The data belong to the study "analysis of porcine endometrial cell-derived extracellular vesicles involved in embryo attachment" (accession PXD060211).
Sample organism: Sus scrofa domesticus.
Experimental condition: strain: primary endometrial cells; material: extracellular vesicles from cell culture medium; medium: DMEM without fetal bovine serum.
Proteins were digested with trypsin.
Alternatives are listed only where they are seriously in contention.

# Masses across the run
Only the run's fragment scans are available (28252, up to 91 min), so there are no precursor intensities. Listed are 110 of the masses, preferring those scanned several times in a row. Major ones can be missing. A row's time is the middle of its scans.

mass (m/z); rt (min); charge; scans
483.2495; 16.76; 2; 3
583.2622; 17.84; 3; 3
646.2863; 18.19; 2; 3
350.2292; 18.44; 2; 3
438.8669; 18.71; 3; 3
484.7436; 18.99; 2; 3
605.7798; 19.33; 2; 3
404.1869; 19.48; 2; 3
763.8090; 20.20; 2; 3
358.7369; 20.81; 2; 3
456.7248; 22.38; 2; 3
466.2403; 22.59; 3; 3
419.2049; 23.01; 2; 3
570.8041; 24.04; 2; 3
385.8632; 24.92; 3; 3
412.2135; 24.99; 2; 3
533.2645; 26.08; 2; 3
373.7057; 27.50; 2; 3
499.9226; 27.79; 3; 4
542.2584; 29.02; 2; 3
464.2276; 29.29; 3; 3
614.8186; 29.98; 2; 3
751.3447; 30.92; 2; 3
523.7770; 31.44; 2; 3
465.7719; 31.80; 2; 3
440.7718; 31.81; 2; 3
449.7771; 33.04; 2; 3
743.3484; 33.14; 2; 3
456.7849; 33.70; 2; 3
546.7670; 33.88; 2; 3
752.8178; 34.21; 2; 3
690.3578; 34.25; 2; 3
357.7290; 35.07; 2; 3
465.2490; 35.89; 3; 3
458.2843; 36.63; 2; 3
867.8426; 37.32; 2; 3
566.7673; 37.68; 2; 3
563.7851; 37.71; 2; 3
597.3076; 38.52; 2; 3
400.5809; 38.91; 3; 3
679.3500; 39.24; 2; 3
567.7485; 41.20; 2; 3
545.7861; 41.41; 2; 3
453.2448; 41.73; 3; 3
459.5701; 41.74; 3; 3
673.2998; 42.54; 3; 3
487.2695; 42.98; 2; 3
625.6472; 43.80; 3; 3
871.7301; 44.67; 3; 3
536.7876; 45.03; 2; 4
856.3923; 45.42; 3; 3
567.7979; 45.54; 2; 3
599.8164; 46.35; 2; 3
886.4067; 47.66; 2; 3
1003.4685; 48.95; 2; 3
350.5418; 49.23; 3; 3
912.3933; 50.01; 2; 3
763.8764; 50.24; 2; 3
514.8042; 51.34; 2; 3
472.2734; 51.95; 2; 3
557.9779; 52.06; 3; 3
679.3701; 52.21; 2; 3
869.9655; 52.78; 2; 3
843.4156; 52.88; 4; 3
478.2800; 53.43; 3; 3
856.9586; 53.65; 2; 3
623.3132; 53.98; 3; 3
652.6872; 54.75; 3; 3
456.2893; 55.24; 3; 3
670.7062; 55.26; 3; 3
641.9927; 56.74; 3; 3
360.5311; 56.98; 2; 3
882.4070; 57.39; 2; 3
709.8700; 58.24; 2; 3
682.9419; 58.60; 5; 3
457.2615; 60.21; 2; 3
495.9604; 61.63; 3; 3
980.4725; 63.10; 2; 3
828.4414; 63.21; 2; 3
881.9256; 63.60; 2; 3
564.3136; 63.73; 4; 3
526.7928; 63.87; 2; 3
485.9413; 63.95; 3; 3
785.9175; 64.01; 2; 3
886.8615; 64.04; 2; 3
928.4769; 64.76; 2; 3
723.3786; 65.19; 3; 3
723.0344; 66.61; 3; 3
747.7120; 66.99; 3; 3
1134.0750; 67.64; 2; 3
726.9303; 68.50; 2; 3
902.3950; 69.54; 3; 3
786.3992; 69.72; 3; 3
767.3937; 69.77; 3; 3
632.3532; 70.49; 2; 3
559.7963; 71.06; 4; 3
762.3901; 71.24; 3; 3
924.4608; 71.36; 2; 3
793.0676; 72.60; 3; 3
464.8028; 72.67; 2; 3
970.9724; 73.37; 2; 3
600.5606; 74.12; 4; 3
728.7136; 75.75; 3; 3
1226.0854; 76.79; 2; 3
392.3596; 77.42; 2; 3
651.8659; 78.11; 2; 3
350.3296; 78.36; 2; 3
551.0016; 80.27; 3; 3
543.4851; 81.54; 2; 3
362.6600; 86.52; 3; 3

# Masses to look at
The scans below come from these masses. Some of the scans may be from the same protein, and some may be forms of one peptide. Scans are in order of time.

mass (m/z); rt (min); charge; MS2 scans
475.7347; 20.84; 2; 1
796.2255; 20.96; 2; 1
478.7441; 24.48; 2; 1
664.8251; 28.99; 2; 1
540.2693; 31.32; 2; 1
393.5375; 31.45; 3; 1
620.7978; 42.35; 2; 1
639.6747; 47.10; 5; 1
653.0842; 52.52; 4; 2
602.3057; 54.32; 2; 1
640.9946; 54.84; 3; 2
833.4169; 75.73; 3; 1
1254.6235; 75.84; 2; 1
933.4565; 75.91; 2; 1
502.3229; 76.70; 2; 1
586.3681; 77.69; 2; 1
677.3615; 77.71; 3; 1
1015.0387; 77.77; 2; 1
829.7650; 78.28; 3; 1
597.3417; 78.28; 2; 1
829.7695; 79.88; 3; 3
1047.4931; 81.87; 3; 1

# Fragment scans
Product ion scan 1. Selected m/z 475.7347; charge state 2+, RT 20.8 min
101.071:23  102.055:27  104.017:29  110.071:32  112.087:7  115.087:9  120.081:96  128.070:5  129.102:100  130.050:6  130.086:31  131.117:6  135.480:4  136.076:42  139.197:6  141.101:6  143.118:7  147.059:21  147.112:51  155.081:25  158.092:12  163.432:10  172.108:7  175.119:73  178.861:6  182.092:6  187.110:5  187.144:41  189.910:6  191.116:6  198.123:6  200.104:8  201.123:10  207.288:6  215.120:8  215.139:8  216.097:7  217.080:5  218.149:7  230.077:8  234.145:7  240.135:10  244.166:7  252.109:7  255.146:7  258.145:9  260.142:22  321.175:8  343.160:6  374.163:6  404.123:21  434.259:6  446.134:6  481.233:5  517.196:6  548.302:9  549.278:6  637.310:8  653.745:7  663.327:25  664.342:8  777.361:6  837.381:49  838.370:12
Peak identities: 147.112 [y(1) +K]; 234.145 [y(2) +S]; 321.175 [y(3) +S]; 434.259 [y(4) +L]; 548.302 [y(5) +N]; 663.327 [y(6) +D]; 837.381 [y(7) +C[+71.0371]]; 129.102 [y(1)-H2O]; 130.086 [y(1)-NH3]; 260.142 [a(2)]; 343.160 [int(DNL)]; 404.123 [int(C[+71.0371]DN)]
Proposed peptide: IC[+71.0371]DNLSSK
Confidence: 90%

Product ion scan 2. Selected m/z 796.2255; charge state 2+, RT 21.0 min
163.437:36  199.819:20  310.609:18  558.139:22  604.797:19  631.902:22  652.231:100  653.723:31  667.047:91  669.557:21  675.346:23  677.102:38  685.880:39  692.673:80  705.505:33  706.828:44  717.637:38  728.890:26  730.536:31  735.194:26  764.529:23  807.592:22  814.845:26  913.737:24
Peak identities: no ion series assigned
Proposed peptide: none found

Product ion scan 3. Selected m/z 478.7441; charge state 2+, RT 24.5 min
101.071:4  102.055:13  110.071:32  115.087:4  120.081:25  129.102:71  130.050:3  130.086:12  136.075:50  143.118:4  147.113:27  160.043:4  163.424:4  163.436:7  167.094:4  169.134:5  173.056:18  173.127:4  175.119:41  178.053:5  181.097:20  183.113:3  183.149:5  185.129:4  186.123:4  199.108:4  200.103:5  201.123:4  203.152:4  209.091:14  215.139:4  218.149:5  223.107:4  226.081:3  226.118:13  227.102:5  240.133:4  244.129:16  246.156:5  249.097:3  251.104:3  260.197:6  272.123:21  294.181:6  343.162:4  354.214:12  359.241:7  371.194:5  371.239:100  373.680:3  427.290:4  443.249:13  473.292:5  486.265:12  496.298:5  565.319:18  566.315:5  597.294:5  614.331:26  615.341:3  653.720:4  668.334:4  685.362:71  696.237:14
Peak identities: 175.119 [y(1) +R]; 371.239 [y(3) +PV]; 486.265 [y(4) +D]; 614.331 [y(5) +Q]; 685.362 [y(6) +A]; 173.056 [b(2) +DG]; 272.123 [b(3) +V]; 343.162 [b(4) +A]; 354.214 [y(3)-NH3]; 597.294 [y(5)-NH3]; 668.334 [y(6)-NH3]; 244.129 [a(3)]; 200.103 [int(AQ)]; 101.071 [Q immonium]
Proposed peptide: DGVAQDPVR
Confidence: 99%

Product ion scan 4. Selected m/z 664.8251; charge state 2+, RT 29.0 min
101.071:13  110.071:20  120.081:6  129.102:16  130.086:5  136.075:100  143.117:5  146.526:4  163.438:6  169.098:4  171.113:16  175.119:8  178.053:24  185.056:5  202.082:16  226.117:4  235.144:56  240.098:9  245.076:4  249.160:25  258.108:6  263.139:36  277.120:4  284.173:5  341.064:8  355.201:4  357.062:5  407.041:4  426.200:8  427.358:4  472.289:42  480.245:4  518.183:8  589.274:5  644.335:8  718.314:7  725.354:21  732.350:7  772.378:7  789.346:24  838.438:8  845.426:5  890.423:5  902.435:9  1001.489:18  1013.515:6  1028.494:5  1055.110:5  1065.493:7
Peak identities: 284.173 [y(2) +HK]; 355.201 [y(3) +A]; 589.274 [y(5) +SM[Oxidation]]; 718.314 [y(6) +E]; 789.346 [y(7) +A]; 902.435 [y(8) +I]; 1065.493 [y(9) +Y]; 263.139 [b(2) +YV]; 426.200 [b(3) +Y]; 129.102 [y(1)-H2O]; 130.086 [y(1)-NH3]; 725.354 [y(7)-CH4SO]; 838.438 [y(8)-CH4SO]; 235.144 [a(2)]; 110.071 [H immonium]; 136.075 [Y immonium]
Proposed peptide: YVYIAESM[Oxidation]AHK as its M+1 isotope
Confidence: 99%

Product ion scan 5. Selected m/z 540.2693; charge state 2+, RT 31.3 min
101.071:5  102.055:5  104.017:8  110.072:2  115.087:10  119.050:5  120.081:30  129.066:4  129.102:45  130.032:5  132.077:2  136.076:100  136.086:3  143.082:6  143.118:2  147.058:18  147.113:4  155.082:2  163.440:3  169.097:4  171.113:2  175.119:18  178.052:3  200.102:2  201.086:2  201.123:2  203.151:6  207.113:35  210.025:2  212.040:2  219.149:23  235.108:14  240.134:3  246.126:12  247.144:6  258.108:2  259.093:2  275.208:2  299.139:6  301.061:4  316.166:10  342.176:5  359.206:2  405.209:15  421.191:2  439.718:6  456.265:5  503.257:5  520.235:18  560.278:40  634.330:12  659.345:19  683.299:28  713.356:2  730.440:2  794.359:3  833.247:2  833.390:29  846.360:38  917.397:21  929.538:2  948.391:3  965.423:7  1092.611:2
Peak identities: 175.119 [y(1) +R]; 359.206 [y(3) +PS]; 503.257 [y(5) +GS]; 560.278 [y(6) +G]; 659.345 [y(7) +V]; 833.390 [y(8) +C[+71.0371]]; 247.144 [b(2) +FV]; 421.191 [b(3) +C[+71.0371]]; 342.176 [y(3)-NH3]; 219.149 [a(2)]; 120.081 [F immonium]
Proposed peptide: FVC[+71.0371]VGGSPSR
Confidence: 90%

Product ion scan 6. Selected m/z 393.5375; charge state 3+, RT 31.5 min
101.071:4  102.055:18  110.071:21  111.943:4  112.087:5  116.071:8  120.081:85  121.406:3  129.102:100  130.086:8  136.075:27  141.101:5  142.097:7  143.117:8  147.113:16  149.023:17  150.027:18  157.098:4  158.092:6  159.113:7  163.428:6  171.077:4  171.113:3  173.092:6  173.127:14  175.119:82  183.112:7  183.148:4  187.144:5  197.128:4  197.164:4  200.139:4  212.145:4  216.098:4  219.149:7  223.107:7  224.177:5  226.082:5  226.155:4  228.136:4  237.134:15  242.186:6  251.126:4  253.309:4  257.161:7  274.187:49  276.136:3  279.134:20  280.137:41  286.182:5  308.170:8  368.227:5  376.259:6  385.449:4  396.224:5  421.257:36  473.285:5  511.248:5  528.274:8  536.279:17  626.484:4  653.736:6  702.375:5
Peak identities: 175.119 [y(1) +R]; 274.187 [y(2) +V]; 421.257 [y(3) +F]; 536.279 [y(4) +D]; 242.186 [b(2) +KL]; 528.274 [b(5) +GND]; 158.092 [y(1)-NH3]; 257.161 [y(2)-NH3]; 224.177 [b(2)-H2O]; 141.101 [b(3)-H2O 2+]; 396.224 [b(4)-NH3]; 511.248 [b(5)-NH3]; 112.087 [R-NH3 immonium]; 120.081 [F immonium]
Proposed peptide: KLGNDNDFVR as its M+1 isotope
Confidence: 99%

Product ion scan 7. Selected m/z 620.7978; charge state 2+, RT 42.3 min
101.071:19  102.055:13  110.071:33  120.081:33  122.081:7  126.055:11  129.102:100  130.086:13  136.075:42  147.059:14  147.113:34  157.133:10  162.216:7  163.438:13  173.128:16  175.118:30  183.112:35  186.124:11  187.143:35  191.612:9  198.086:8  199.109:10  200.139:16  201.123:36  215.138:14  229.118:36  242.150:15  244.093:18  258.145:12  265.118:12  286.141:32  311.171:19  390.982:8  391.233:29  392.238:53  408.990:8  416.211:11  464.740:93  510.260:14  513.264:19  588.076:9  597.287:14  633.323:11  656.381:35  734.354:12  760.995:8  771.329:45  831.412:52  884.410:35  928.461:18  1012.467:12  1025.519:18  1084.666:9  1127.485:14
Peak identities: 147.113 [y(1) +K]; 510.260 [y(4) +YAE]; 597.287 [y(5) +S]; 771.329 [y(6) +C[+71.0371]]; 884.410 [y(7) +L]; 1012.467 [y(9) +GA]; 1127.485 [y(10) +D]; 229.118 [b(2) +LD]; 286.141 [b(3) +G]; 129.102 [y(1)-H2O]; 130.086 [y(1)-NH3]; 201.123 [a(2)]; 258.145 [a(3)]; 242.150 [int(GAL)]; 244.093 [int(DGA)]; 102.055 [E immonium]; 136.075 [Y immonium]
Proposed peptide: LDGALC[+71.0371]SYAEK
Confidence: 90%

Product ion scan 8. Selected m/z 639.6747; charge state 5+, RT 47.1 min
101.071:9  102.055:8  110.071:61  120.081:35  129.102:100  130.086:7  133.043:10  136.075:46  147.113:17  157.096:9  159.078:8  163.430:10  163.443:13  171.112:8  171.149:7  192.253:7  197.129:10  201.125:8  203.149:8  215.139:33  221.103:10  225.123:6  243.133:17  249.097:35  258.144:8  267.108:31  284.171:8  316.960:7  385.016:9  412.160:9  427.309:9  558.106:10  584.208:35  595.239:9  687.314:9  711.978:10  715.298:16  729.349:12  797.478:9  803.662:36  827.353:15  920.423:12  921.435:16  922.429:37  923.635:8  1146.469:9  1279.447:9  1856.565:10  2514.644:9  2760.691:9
Peak identities: no ion series assigned
Proposed peptide: unidentified

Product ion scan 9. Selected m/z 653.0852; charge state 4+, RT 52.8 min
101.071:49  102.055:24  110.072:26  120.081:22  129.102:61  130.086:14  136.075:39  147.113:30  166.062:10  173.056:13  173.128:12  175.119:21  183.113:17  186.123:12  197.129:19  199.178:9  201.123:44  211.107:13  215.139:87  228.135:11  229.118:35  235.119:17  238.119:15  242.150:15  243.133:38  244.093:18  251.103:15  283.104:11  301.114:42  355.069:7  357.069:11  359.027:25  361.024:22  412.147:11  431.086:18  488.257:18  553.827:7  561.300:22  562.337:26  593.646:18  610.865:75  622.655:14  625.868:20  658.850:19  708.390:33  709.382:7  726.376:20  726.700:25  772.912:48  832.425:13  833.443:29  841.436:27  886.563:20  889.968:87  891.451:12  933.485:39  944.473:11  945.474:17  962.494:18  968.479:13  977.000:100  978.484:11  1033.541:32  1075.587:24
Peak identities: 175.119 [y(1) +R]; 488.257 [y(7) 2+]; 658.850 [y(10) 2+ +LVE]; 708.390 [y(11) 2+ +V]; 772.912 [y(12) 2+ +E]; 841.436 [y(13) 2+ +H]; 561.300 [y(13) 3+]; 889.968 [y(14) 2+ +P]; 593.646 [y(14) 3+]; 933.485 [y(15) 2+ +S]; 622.655 [y(15) 3+]; 977.000 [y(16) 2+ +S]; 1033.541 [y(17) 2+ +I]; 832.425 [y(21) 3+]; 243.133 [b(2) +LE]; 968.479 [y(16)-NH3 2+]; 215.139 [a(2)]; 173.056 [int(GD)]; 173.128 [int(IS-CO)]; 183.113 [int(IS-H2O)]; 201.123 [int(IS)]; 211.107 [int(EV-H2O)]; 229.118 [int(EV)]; 235.119 [int(PH)]; 242.150 [int(QI)]; 244.093 [int(DQ)]; 301.114 [int(GDQ)]; 101.071 [Q immonium]; 102.055 [E immonium]; 110.072 [H immonium]; 136.075 [Y immonium]
Proposed peptide: LEGDQISSPHEVLVEYQQRPQR as its M+1 isotope
Confidence: 98%

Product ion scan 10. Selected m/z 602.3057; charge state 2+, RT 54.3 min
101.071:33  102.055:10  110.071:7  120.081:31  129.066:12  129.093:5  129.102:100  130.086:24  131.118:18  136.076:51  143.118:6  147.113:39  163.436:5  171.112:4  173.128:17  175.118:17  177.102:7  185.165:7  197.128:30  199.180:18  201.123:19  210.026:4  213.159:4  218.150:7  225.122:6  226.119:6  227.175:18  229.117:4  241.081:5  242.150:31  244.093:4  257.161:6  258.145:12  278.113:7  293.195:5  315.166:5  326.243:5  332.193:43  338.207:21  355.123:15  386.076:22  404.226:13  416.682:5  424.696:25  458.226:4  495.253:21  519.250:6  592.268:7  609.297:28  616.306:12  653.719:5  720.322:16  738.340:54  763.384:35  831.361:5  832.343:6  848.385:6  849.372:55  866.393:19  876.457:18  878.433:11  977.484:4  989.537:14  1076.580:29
Peak identities: 147.113 [y(1) +K]; 332.193 [y(3) +GQ]; 495.253 [y(4) +Y]; 609.297 [y(5) +N]; 738.340 [y(6) +E]; 866.393 [y(7) +Q]; 225.122 [b(2) +[Gln->pyro-Glu]-QI]; 338.207 [b(3) +L]; 129.102 [y(1)-H2O]; 130.086 [y(1)-NH3]; 257.161 [y(2)-H2O]; 258.145 [y(2)-NH3]; 315.166 [y(3)-NH3]; 592.268 [y(5)-NH3]; 720.322 [y(6)-H2O]; 848.385 [y(7)-H2O]; 849.372 [y(7)-NH3]; 424.696 [y(7)-H2O 2+]; 197.128 [a(2)]; 199.180 [int(IL-CO)]; 227.175 [int(IL)]; 242.150 [int(LQ)]; 244.093 [int(EN)]; 278.113 [int(NY)]; 101.071 [Q immonium]; 102.055 [E immonium]; 136.076 [Y immonium]
Proposed peptide: [Gln->pyro-Glu]-QILQENYGQK
Confidence: 99%

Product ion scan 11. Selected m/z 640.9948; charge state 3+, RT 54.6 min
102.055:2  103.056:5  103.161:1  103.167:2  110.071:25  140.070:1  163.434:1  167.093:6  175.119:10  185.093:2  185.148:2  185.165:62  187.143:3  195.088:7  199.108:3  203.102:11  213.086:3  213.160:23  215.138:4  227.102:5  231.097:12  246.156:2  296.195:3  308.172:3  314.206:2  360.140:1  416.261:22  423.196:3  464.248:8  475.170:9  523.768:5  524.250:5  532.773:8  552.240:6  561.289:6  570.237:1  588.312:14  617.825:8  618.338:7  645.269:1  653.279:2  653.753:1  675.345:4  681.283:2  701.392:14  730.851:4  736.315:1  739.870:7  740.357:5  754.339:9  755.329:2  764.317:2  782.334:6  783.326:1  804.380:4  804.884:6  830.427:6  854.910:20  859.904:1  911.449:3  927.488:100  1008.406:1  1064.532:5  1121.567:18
Peak identities: 175.119 [y(1) +R]; 246.156 [y(2) +A]; 416.261 [y(4) +AV]; 588.312 [y(6) +GD]; 701.392 [y(7) +I]; 830.427 [y(8) +E]; 927.488 [y(9) +P]; 464.248 [y(9) 2+]; 1064.532 [y(10) +H]; 532.773 [y(10) 2+]; 1121.567 [y(11) +G]; 561.289 [y(11) 2+]; 617.825 [y(12) 2+ +I]; 675.345 [y(13) 2+ +D]; 739.870 [y(14) 2+ +E]; 804.380 [y(15) 2+ +E]; 854.910 [y(16) 2+ +T]; 911.449 [y(17) 2+ +L]; 213.160 [b(2) +VL]; 314.206 [b(3) +T]; 523.768 [y(10)-H2O 2+]; 730.851 [y(14)-H2O 2+]; 296.195 [b(3)-H2O]; 185.165 [a(2)]; 167.093 [int(GH-CO)]; 187.143 [int(LT-CO)]; 195.088 [int(GH)]; 199.108 [int(PE-CO)]; 203.102 [int(TE-CO)]; 213.086 [int(TE-H2O)]; 215.138 [int(LT)]; 227.102 [int(PE)]; 231.097 [int(TE)]; 308.172 [int(IGH)]; 360.140 [int(TEE)]; 423.196 [int(DIGH)]; 475.170 [int(TEED)]; 102.055 [E immonium]; 110.071 [H immonium]; 804.884 [y(15) 2+ isotope]
Proposed peptide: VLTEEDIGHPEIGDAVAR
Confidence: 99%

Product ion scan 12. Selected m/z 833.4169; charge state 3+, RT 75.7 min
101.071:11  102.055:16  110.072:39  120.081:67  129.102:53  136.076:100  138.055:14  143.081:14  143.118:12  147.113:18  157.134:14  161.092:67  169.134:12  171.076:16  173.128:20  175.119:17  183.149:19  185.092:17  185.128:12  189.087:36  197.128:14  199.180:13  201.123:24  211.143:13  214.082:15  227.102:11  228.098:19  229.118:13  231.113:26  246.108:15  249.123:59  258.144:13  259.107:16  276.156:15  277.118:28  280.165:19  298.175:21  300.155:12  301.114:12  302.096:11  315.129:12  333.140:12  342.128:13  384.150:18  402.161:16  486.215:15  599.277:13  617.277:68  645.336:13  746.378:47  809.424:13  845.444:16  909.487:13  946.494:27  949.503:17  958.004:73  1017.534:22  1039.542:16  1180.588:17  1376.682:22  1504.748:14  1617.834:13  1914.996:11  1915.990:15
Peak identities: 175.119 [y(1) +R]; 645.336 [y(5)]; 746.378 [y(6) +T]; 845.444 [y(7) +V]; 946.494 [y(8) +T]; 1017.534 [y(9) +A]; 1180.588 [y(10) +Y]; 185.128 [b(2) +AL]; 300.155 [b(3) +D]; 486.215 [b(5) +EG]; 157.134 [a(2)]; 228.098 [int(SAS-H2O)]; 246.108 [int(SAS)]; 302.096 [int(DEG)]; 101.071 [Q immonium]; 102.055 [E immonium]; 136.076 [Y immonium]
Proposed peptide: ALDEGIPITSASYYATVTQDQVR
Confidence: 90%

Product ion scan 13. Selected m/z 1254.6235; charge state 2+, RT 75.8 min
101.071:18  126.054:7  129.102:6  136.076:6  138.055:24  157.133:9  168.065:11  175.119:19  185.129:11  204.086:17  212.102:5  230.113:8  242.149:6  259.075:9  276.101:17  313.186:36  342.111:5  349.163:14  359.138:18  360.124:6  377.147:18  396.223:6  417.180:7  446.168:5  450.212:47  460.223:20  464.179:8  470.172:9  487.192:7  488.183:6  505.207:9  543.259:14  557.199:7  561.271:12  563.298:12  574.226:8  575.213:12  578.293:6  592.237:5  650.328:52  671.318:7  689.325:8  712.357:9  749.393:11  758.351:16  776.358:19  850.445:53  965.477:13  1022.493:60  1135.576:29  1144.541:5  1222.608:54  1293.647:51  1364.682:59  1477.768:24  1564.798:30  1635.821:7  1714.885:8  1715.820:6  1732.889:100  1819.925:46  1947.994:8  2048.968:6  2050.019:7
Peak identities: 175.119 [y(1) +R]; 349.163 [y(2) +C[+71.0371]]; 450.212 [y(3) +T]; 563.298 [y(4) +I]; 650.328 [y(5) +S]; 749.393 [y(6) +V]; 850.445 [y(7) +T]; 965.477 [y(8) +D]; 1022.493 [y(9) +G]; 1135.576 [y(10) +L]; 1222.608 [y(11) +S]; 1293.647 [y(12) +A]; 1364.682 [y(13) +A]; 1477.768 [y(14) +L]; 1564.798 [y(15) +S]; 1635.821 [y(16) +A]; 1732.889 [y(17) +P]; 1819.925 [y(18) +S]; 1947.994 [y(19) +Q]; 185.129 [b(2) +AI]; 313.186 [b(3) +Q]; 460.223 [b(4) +M[+15.9949]]; 561.271 [b(5) +T]; 689.325 [b(6) +Q]; 776.358 [b(7) +S]; 1714.885 [y(17)-H2O]; 396.223 [b(4)-CH4SO]; 543.259 [b(5)-H2O]; 671.318 [b(6)-H2O]; 712.357 [b(7)-CH4SO]; 758.351 [b(7)-H2O]; 157.133 [a(2)]; 212.102 [int(TQ-H2O)]; 230.113 [int(TQ)]; 242.149 [int(IQ)]; 276.101 [int(QM[+15.9949])]; 359.138 [int(QM[+15.9949]T-H2O)]; 377.147 [int(QM[+15.9949]T)]; 464.179 [int(M[+15.9949]TQS)]; 505.207 [int(QM[+15.9949]TQ)]; 101.071 [Q immonium]
Proposed peptide: AIQM[+15.9949]TQSPASLAASLGDTVSITC[+71.0371]R
Confidence: 90%

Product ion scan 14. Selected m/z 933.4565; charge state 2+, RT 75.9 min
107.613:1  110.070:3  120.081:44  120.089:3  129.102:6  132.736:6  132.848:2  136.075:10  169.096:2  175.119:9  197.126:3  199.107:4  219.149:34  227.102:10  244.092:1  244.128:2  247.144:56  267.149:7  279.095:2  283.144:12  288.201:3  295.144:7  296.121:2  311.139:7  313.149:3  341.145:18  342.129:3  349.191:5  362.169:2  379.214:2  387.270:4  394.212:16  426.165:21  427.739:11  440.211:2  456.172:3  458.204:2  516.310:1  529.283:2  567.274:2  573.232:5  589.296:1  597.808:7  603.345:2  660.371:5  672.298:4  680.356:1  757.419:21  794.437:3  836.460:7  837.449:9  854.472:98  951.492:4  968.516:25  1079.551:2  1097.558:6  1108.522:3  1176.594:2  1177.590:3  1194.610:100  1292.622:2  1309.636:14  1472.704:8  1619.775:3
Peak identities: 175.119 [y(1) +R]; 288.201 [y(2) +L]; 387.270 [y(3) +V]; 516.310 [y(4) +E]; 603.345 [y(5) +S]; 660.371 [y(6) +G]; 757.419 [y(7) +P]; 854.472 [y(8) +P]; 427.739 [y(8) 2+]; 968.516 [y(9) +N]; 1097.558 [y(10) +E]; 1194.610 [y(11) +P]; 597.808 [y(11) 2+]; 1309.636 [y(12) +D]; 1472.704 [y(13) +Y]; 1619.775 [y(14) +F]; 247.144 [b(2) +VF]; 394.212 [b(3) +F]; 672.298 [b(5) +YD]; 836.460 [y(8)-H2O]; 837.449 [y(8)-NH3]; 951.492 [y(9)-NH3]; 1079.551 [y(10)-H2O]; 1176.594 [y(11)-H2O]; 1177.590 [y(11)-NH3]; 589.296 [y(11)-NH3 2+]; 219.149 [a(2)]; 199.107 [int(PE-CO)]; 227.102 [int(PE)]; 244.092 [int(EN)]; 267.149 [int(FF-CO)]; 279.095 [int(YD)]; 283.144 [int(FY-CO)]; 295.144 [int(FF)]; 311.139 [int(FY)]; 341.145 [int(PEN)]; 342.129 [int(DPE)]; 426.165 [int(FYD)]; 456.172 [int(DPEN)]; 458.204 [int(FFY)]; 567.274 [int(PPGSEV)]; 573.232 [int(FFYD)]; 120.081 [F immonium]; 136.075 [Y immonium]
Proposed peptide: VFFYDPENPPGSEVLR
Confidence: 99%

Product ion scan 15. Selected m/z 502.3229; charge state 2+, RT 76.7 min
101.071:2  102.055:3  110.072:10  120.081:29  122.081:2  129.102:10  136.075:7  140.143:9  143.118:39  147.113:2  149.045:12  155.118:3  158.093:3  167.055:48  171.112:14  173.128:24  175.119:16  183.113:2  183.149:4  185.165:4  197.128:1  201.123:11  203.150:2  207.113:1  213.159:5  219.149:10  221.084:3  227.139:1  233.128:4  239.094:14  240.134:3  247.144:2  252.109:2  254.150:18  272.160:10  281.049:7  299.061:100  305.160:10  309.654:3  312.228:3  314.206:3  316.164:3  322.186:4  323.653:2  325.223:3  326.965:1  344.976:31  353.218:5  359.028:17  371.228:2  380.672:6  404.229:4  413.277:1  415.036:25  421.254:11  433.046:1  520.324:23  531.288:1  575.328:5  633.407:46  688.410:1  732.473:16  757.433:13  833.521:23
Peak identities: 175.119 [y(1) +R]; 322.186 [y(2) +F]; 421.254 [y(3) +V]; 520.324 [y(4) +V]; 633.407 [y(5) +L]; 732.473 [y(6) +V]; 833.521 [y(7) +T]; 171.112 [b(2) +GI]; 272.160 [b(3) +T]; 371.228 [b(4) +V]; 158.093 [y(1)-NH3]; 305.160 [y(2)-NH3]; 404.229 [y(3)-NH3]; 254.150 [b(3)-H2O]; 353.218 [b(4)-H2O]; 143.118 [a(2)]; 312.228 [int(VLV)]; 314.206 [int(ITV)]; 413.277 [int(TVLV)]; 120.081 [F immonium]
Proposed peptide: GITVLVVFR
Confidence: 90%

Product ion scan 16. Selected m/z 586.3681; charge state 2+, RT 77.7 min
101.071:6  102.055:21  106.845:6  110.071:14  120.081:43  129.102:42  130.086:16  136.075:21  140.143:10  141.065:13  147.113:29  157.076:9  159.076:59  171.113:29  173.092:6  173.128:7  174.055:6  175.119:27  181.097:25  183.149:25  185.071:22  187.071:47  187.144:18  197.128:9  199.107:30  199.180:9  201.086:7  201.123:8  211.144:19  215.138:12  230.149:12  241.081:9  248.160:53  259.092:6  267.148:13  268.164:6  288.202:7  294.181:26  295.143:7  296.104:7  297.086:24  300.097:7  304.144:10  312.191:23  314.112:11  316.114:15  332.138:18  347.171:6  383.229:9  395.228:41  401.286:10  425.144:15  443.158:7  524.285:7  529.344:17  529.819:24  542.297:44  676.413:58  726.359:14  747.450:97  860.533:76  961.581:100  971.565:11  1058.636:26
Peak identities: 175.119 [y(1) +R]; 288.202 [y(2) +L]; 401.286 [y(3) +L]; 529.344 [y(4) +Q]; 676.413 [y(5) +F]; 747.450 [y(6) +A]; 860.533 [y(7) +L]; 961.581 [y(8) +T]; 1058.636 [y(9) +P]; 529.819 [y(9) 2+]; 211.144 [b(2) +LP]; 312.191 [b(3) +T]; 294.181 [b(3)-H2O]; 183.149 [a(2)]; 171.113 [int(PT-CO)]; 181.097 [int(PT-H2O)]; 187.144 [int(TL-CO)]; 197.128 [int(TL-H2O)]; 199.107 [int(PT)]; 215.138 [int(TL)]; 347.171 [int(AFQ)]; 383.229 [int(PTLA)]; 101.071 [Q immonium]; 120.081 [F immonium]
Proposed peptide: LPTLAFQLLR
Confidence: 90%

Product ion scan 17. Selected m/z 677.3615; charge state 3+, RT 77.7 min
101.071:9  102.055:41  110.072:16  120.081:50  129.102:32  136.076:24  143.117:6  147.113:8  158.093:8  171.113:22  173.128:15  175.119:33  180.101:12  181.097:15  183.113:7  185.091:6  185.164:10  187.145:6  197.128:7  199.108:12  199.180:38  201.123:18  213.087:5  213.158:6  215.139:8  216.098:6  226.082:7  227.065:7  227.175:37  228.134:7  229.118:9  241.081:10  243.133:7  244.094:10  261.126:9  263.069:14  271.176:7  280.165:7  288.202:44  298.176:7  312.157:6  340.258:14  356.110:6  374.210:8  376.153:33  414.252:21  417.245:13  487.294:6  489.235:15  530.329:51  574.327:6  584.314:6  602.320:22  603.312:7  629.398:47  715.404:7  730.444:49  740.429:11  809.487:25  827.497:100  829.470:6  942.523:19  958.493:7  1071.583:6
Peak identities: 175.119 [y(1) +R]; 288.202 [y(2) +L]; 417.245 [y(3) +E]; 530.329 [y(4) +L]; 629.398 [y(5) +V]; 730.444 [y(6) +T]; 827.497 [y(7) +P]; 414.252 [y(7) 2+]; 942.523 [y(8) +D]; 227.175 [b(2) +IL]; 340.258 [b(3) +L]; 487.294 [b(4) +M[Oxidation]]; 602.320 [b(5) +D]; 715.404 [b(6) +L]; 958.493 [b(8) +NE]; 158.093 [y(1)-NH3]; 271.176 [y(2)-NH3]; 809.487 [y(7)-H2O]; 584.314 [b(5)-H2O]; 199.180 [a(2)]; 574.327 [a(5)]; 171.113 [int(PT-CO)]; 173.128 [int(TV-CO)]; 181.097 [int(PT-H2O)]; 183.113 [int(TV-H2O)]; 185.091 [int(DP-CO)]; 185.164 [int(VL-CO)]; 199.108 [int(PT)]; 201.123 [int(TV)]; 213.087 [int(DP)]; 213.158 [int(VL)]; 215.139 [int(LE-CO)]; 216.098 [int(NE-CO)]; 226.082 [int(NE-H2O)]; 228.134 [int(LN)]; 229.118 [int(DL)]; 243.133 [int(LE)]; 244.094 [int(NE)]; 261.126 [int(LM[Oxidation])]; 263.069 [int(M[Oxidation]D)]; 280.165 [int(PTV-H2O)]; 298.176 [int(PTV)]; 374.210 [int(LLM[Oxidation])]; 376.153 [int(LM[Oxidation]D)]; 489.235 [int(LLM[Oxidation]D)]; 102.055 [E immonium]
Proposed peptide: ILLM[Oxidation]DLNEEDPTVLELR as its M+1 isotope
Confidence: 99%

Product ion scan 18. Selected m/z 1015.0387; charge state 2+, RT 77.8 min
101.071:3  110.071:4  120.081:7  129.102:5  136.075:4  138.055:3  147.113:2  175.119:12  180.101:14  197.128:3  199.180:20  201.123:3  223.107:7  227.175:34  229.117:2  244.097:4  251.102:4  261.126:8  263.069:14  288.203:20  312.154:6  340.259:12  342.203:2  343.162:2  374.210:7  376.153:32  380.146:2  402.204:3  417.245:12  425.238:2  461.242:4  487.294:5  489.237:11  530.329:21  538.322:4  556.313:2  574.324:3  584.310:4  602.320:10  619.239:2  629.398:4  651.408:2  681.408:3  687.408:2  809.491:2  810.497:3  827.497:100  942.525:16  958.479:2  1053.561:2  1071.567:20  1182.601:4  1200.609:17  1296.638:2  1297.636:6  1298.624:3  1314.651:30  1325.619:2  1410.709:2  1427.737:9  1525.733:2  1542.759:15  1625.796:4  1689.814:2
Peak identities: 175.119 [y(1) +R]; 288.203 [y(2) +L]; 417.245 [y(3) +E]; 530.329 [y(4) +L]; 629.398 [y(5) +V]; 827.497 [y(7) +PT]; 942.525 [y(8) +D]; 1071.567 [y(9) +E]; 1200.609 [y(10) +E]; 1314.651 [y(11) +N]; 1427.737 [y(12) +L]; 1542.759 [y(13) +D]; 227.175 [b(2) +IL]; 340.259 [b(3) +L]; 487.294 [b(4) +M[Oxidation]]; 602.320 [b(5) +D]; 809.491 [y(7)-H2O]; 1053.561 [y(9)-H2O]; 1182.601 [y(10)-H2O]; 1296.638 [y(11)-H2O]; 1297.636 [y(11)-NH3]; 1410.709 [y(12)-NH3]; 1525.733 [y(13)-NH3]; 1625.796 [y(14)-CH4SO]; 538.322 [b(5)-CH4SO]; 584.310 [b(5)-H2O]; 651.408 [b(6)-CH4SO]; 199.180 [a(2)]; 574.324 [a(5)]; 201.123 [int(TV)]; 229.117 [int(DL)]; 261.126 [int(LM[Oxidation])]; 263.069 [int(M[Oxidation]D)]; 342.203 [int(VLE)]; 343.162 [int(DLN)]; 374.210 [int(LLM[Oxidation])]; 376.153 [int(LM[Oxidation]D)]; 489.237 [int(LLM[Oxidation]D)]; 810.497 [y(7)-H2O isotope]
Proposed peptide: ILLM[Oxidation]DLNEEDPTVLELR
Confidence: 90%

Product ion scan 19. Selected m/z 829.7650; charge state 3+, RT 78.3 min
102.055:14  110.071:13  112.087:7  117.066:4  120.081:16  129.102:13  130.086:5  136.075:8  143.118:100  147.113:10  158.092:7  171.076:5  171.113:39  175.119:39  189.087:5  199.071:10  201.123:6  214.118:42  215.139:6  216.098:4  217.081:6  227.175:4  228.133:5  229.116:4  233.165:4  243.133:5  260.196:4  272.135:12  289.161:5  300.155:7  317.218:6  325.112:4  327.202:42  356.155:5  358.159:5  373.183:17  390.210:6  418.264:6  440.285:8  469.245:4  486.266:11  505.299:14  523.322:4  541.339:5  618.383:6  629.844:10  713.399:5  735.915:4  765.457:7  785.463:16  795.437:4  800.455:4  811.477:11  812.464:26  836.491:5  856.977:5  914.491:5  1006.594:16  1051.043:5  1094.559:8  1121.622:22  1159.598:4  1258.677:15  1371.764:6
Peak identities: 147.113 [y(1) +K]; 260.196 [y(2) +L]; 317.218 [y(3) +G]; 418.264 [y(4) +T]; 505.299 [y(5) +S]; 618.383 [y(6) +I]; 765.457 [y(7) +F]; 836.491 [y(8) +A]; 1006.594 [y(10) +GL]; 1121.622 [y(11) +N[Deamidated]]; 1258.677 [y(12) +H]; 629.844 [y(12) 2+]; 1371.764 [y(13) +L]; 735.915 [y(14) 2+ +V]; 856.977 [y(16) 2+ +LE]; 914.491 [y(17) 2+ +D]; 1051.043 [y(20) 2+ +GSE]; 1094.559 [y(21) 2+ +S]; 171.113 [b(2) +GI]; 300.155 [b(3) +E]; 129.102 [y(1)-H2O]; 130.086 [y(1)-NH3]; 201.123 [y(4)-NH3 2+]; 143.118 [a(2)]; 171.076 [int(ST-H2O)]; 189.087 [int(ST)]; 199.071 [int(ES-H2O)]; 215.139 [int(IE-CO)]; 217.081 [int(ES)]; 229.116 [int(DL)]; 243.133 [int(IE)]; 358.159 [int(EDL)]; 102.055 [E immonium]; 110.071 [H immonium]; 120.081 [F immonium]
Proposed peptide: GIESGSEDLEVLHN[Deamidated]GLAFISTGLK
Confidence: 99%

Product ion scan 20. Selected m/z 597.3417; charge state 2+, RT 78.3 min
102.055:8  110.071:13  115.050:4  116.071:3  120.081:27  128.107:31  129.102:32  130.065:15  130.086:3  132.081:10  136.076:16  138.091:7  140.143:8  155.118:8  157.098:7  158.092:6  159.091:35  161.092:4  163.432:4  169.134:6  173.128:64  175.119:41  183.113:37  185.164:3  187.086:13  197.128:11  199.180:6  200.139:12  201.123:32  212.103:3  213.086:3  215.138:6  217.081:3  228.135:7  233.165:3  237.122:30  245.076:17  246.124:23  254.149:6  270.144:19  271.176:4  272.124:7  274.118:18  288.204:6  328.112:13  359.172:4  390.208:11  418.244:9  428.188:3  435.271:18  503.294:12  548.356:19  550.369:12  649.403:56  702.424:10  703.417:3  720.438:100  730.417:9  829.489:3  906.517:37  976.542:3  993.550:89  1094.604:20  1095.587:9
Peak identities: 175.119 [y(1) +R]; 288.204 [y(2) +L]; 435.271 [y(3) +F]; 548.356 [y(4) +L]; 649.403 [y(5) +T]; 720.438 [y(6) +A]; 906.517 [y(7) +W]; 993.550 [y(8) +S]; 1094.604 [y(9) +T]; 201.123 [b(2) +VT]; 158.092 [y(1)-NH3]; 271.176 [y(2)-NH3]; 418.244 [y(3)-NH3]; 702.424 [y(6)-H2O]; 703.417 [y(6)-NH3]; 183.113 [b(2)-H2O]; 270.144 [b(3)-H2O]; 173.128 [a(2)]; 197.128 [int(TL-H2O)]; 215.138 [int(TL)]; 246.124 [int(SW-CO)]; 274.118 [int(SW)]; 359.172 [int(WAT)]; 120.081 [F immonium]; 159.091 [W immonium]
Proposed peptide: VTSWATLFLR
Confidence: 90%

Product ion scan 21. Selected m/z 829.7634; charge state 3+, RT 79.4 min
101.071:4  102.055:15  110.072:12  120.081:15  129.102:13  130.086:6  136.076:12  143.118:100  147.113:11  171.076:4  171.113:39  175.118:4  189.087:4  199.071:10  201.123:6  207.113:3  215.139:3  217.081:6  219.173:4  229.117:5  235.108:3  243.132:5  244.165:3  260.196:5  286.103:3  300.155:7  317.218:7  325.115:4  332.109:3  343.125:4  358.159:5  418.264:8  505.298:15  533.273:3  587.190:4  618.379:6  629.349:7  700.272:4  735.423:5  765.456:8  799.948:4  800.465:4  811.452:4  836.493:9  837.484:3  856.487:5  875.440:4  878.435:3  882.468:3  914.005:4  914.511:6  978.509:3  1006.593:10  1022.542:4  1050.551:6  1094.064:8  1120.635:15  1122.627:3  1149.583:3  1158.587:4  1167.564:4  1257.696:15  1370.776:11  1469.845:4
Peak identities: 147.113 [y(1) +K]; 260.196 [y(2) +L]; 317.218 [y(3) +G]; 418.264 [y(4) +T]; 505.298 [y(5) +S]; 618.379 [y(6) +I]; 765.456 [y(7) +F]; 836.493 [y(8) +A]; 1006.593 [y(10) +GL]; 1120.635 [y(11) +N]; 1257.696 [y(12) +H]; 629.349 [y(12) 2+]; 1370.776 [y(13) +L]; 1469.845 [y(14) +V]; 735.423 [y(14) 2+]; 799.948 [y(15) 2+ +E]; 856.487 [y(16) 2+ +L]; 914.005 [y(17) 2+ +D]; 1050.551 [y(20) 2+ +GSE]; 1094.064 [y(21) 2+ +S]; 1158.587 [y(22) 2+ +E]; 171.113 [b(2) +GI]; 300.155 [b(3) +E]; 129.102 [y(1)-H2O]; 130.086 [y(1)-NH3]; 201.123 [y(4)-NH3 2+]; 1149.583 [y(22)-H2O 2+]; 143.118 [a(2)]; 171.076 [int(ST-H2O)]; 189.087 [int(ST)]; 199.071 [int(ES-H2O)]; 215.139 [int(IE-CO)]; 217.081 [int(ES)]; 229.117 [int(DL)]; 243.132 [int(IE)]; 332.109 [int(SED)]; 358.159 [int(EDL)]; 102.055 [E immonium]; 110.072 [H immonium]; 120.081 [F immonium]; 914.511 [y(17) 2+ isotope]
Proposed peptide: GIESGSEDLEVLHNGLAFISTGLK as its M+1 isotope
Confidence: 99%

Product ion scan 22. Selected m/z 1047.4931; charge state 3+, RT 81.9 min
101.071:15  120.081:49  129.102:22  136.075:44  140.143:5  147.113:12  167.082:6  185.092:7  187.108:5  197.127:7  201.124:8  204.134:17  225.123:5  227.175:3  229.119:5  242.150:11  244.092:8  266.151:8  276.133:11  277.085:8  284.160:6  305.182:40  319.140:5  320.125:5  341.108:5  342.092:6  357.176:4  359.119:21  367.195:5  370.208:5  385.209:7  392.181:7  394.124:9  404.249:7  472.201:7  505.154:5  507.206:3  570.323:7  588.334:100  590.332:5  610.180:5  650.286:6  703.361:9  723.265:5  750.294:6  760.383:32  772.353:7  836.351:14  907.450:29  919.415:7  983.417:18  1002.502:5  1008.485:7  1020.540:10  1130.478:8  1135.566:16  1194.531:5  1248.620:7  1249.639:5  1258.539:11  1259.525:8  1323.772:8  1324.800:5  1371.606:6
Peak identities: 147.113 [y(1) +K]; 204.134 [y(2) +G]; 305.182 [y(3) +T]; 404.249 [y(4) +V]; 588.334 [y(6) +PS]; 703.361 [y(7) +D]; 760.383 [y(8) +G]; 907.450 [y(9) +F]; 1020.540 [y(10) +L]; 1135.566 [y(11) +D]; 227.175 [b(2) +IL]; 650.286 [b(5) +M[Oxidation]EM[Oxidation]]; 836.351 [b(7) +GE]; 983.417 [b(8) +F]; 1130.478 [b(9) +F]; 1258.539 [b(10) +Q]; 129.102 [y(1)-H2O]; 187.108 [y(2)-NH3]; 570.323 [y(6)-H2O]; 772.353 [b(7)-CH4SO]; 919.415 [b(8)-CH4SO]; 167.082 [int(PS-H2O)]; 185.092 [int(PS)]; 201.124 [int(VT)]; 229.119 [int(LD)]; 242.150 [int(QI)]; 244.092 [int(QD)]; 266.151 [int(PSV-H2O)]; 276.133 [int(FQ)]; 277.085 [int(M[Oxidation]E)]; 284.160 [int(PSV)]; 320.125 [int(FGD)]; 357.176 [int(IQD)]; 359.119 [int(QDD)]; 370.208 [int(QIQ)]; 385.209 [int(PSVT)]; 392.181 [int(DYL)]; 394.124 [int(DDY)]; 472.201 [int(IQDD)]; 507.206 [int(DDYL)]; 101.071 [Q immonium]; 120.081 [F immonium]; 136.075 [Y immonium]
Proposed peptide: ILM[Oxidation]EM[Oxidation]GEFFQIQDDYLDLFGDPSVTGK
Confidence: 99%

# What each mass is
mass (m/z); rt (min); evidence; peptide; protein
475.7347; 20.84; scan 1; IC[+71.0371]DNLSSK; Vitamin D-binding protein (A0A8D0T3D6)
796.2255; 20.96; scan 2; unknown; -
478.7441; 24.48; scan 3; DGVAQDPVR; Alpha-1-B glycoprotein (A0A8D1N1G2)
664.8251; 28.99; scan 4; YVYIAESM[Oxidation]AHK as its M+1 isotope; PON1
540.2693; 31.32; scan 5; FVC[+71.0371]VGGSPSR; UPP1
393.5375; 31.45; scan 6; KLGNDNDFVR as its M+1 isotope; UPP1
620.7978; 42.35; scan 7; LDGALC[+71.0371]SYAEK; UPP1
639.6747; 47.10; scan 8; unknown; -
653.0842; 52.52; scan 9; LEGDQISSPHEVLVEYQQRPQR as its M+1 isotope; UPP1
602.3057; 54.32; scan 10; [Gln->pyro-Glu]-QILQENYGQK; Farnesyl pyrophosphate synthase (A0A481DNJ7)
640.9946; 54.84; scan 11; VLTEEDIGHPEIGDAVAR; a variant or close relative of Farnesyl pyrophosphate synthase (A0A481DNJ7)
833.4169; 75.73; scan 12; ALDEGIPITSASYYATVTQDQVR; Queuosine 5'-phosphate N-glycosylase/hydrolase (A0A8D0RWJ2)
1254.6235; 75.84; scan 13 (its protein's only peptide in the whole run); AIQM[+15.9949]TQSPASLAASLGDTVSITC[+71.0371]R; Ig-like domain-containing protein (A0A4X1SRA0) (rests on one peptide)
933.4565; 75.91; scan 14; VFFYDPENPPGSEVLR; PON1
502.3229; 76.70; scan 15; GITVLVVFR; Farnesyl pyrophosphate synthase (A0A481DNJ7)
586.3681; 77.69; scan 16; LPTLAFQLLR; Alpha-1-B glycoprotein (A0A8D1N1G2)
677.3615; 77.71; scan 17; ILLM[Oxidation]DLNEEDPTVLELR as its M+1 isotope; PON1
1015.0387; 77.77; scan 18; ILLM[Oxidation]DLNEEDPTVLELR; PON1
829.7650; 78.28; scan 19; GIESGSEDLEVLHN[Deamidated]GLAFISTGLK; PON1
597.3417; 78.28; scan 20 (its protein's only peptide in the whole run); VTSWATLFLR; Uncharacterized protein (A0A4X1URD4) (rests on one peptide)
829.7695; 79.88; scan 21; GIESGSEDLEVLHNGLAFISTGLK as its M+1 isotope; PON1
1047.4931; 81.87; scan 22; ILM[Oxidation]EM[Oxidation]GEFFQIQDDYLDLFGDPSVTGK; Farnesyl pyrophosphate synthase (A0A481DNJ7)

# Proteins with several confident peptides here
- Scans 3 and 16: 2 peptides of Alpha-1-B glycoprotein (A0A8D1N1G2). These scans cover residues 53-71 of its 511 residues.
- Scans 4, 14, 17, 18, 19 and 21: 4 peptides of Paraoxonase (PON1, A0A4X1TW19). These scans cover residues 47-70, 85-101, 234-244 and 291-306 of its 355 residues.
- Scans 5, 6, 7 and 9: 4 peptides of Uridine phosphorylase (UPP1, A0A4X1U3H6). These scans cover residues 10-19, 54-63, 219-229 and 275-296 of its 309 residues.
- Scans 10, 11, 15 and 22: 4 peptides of Farnesyl pyrophosphate synthase (A0A481DNJ7) or of its close relatives.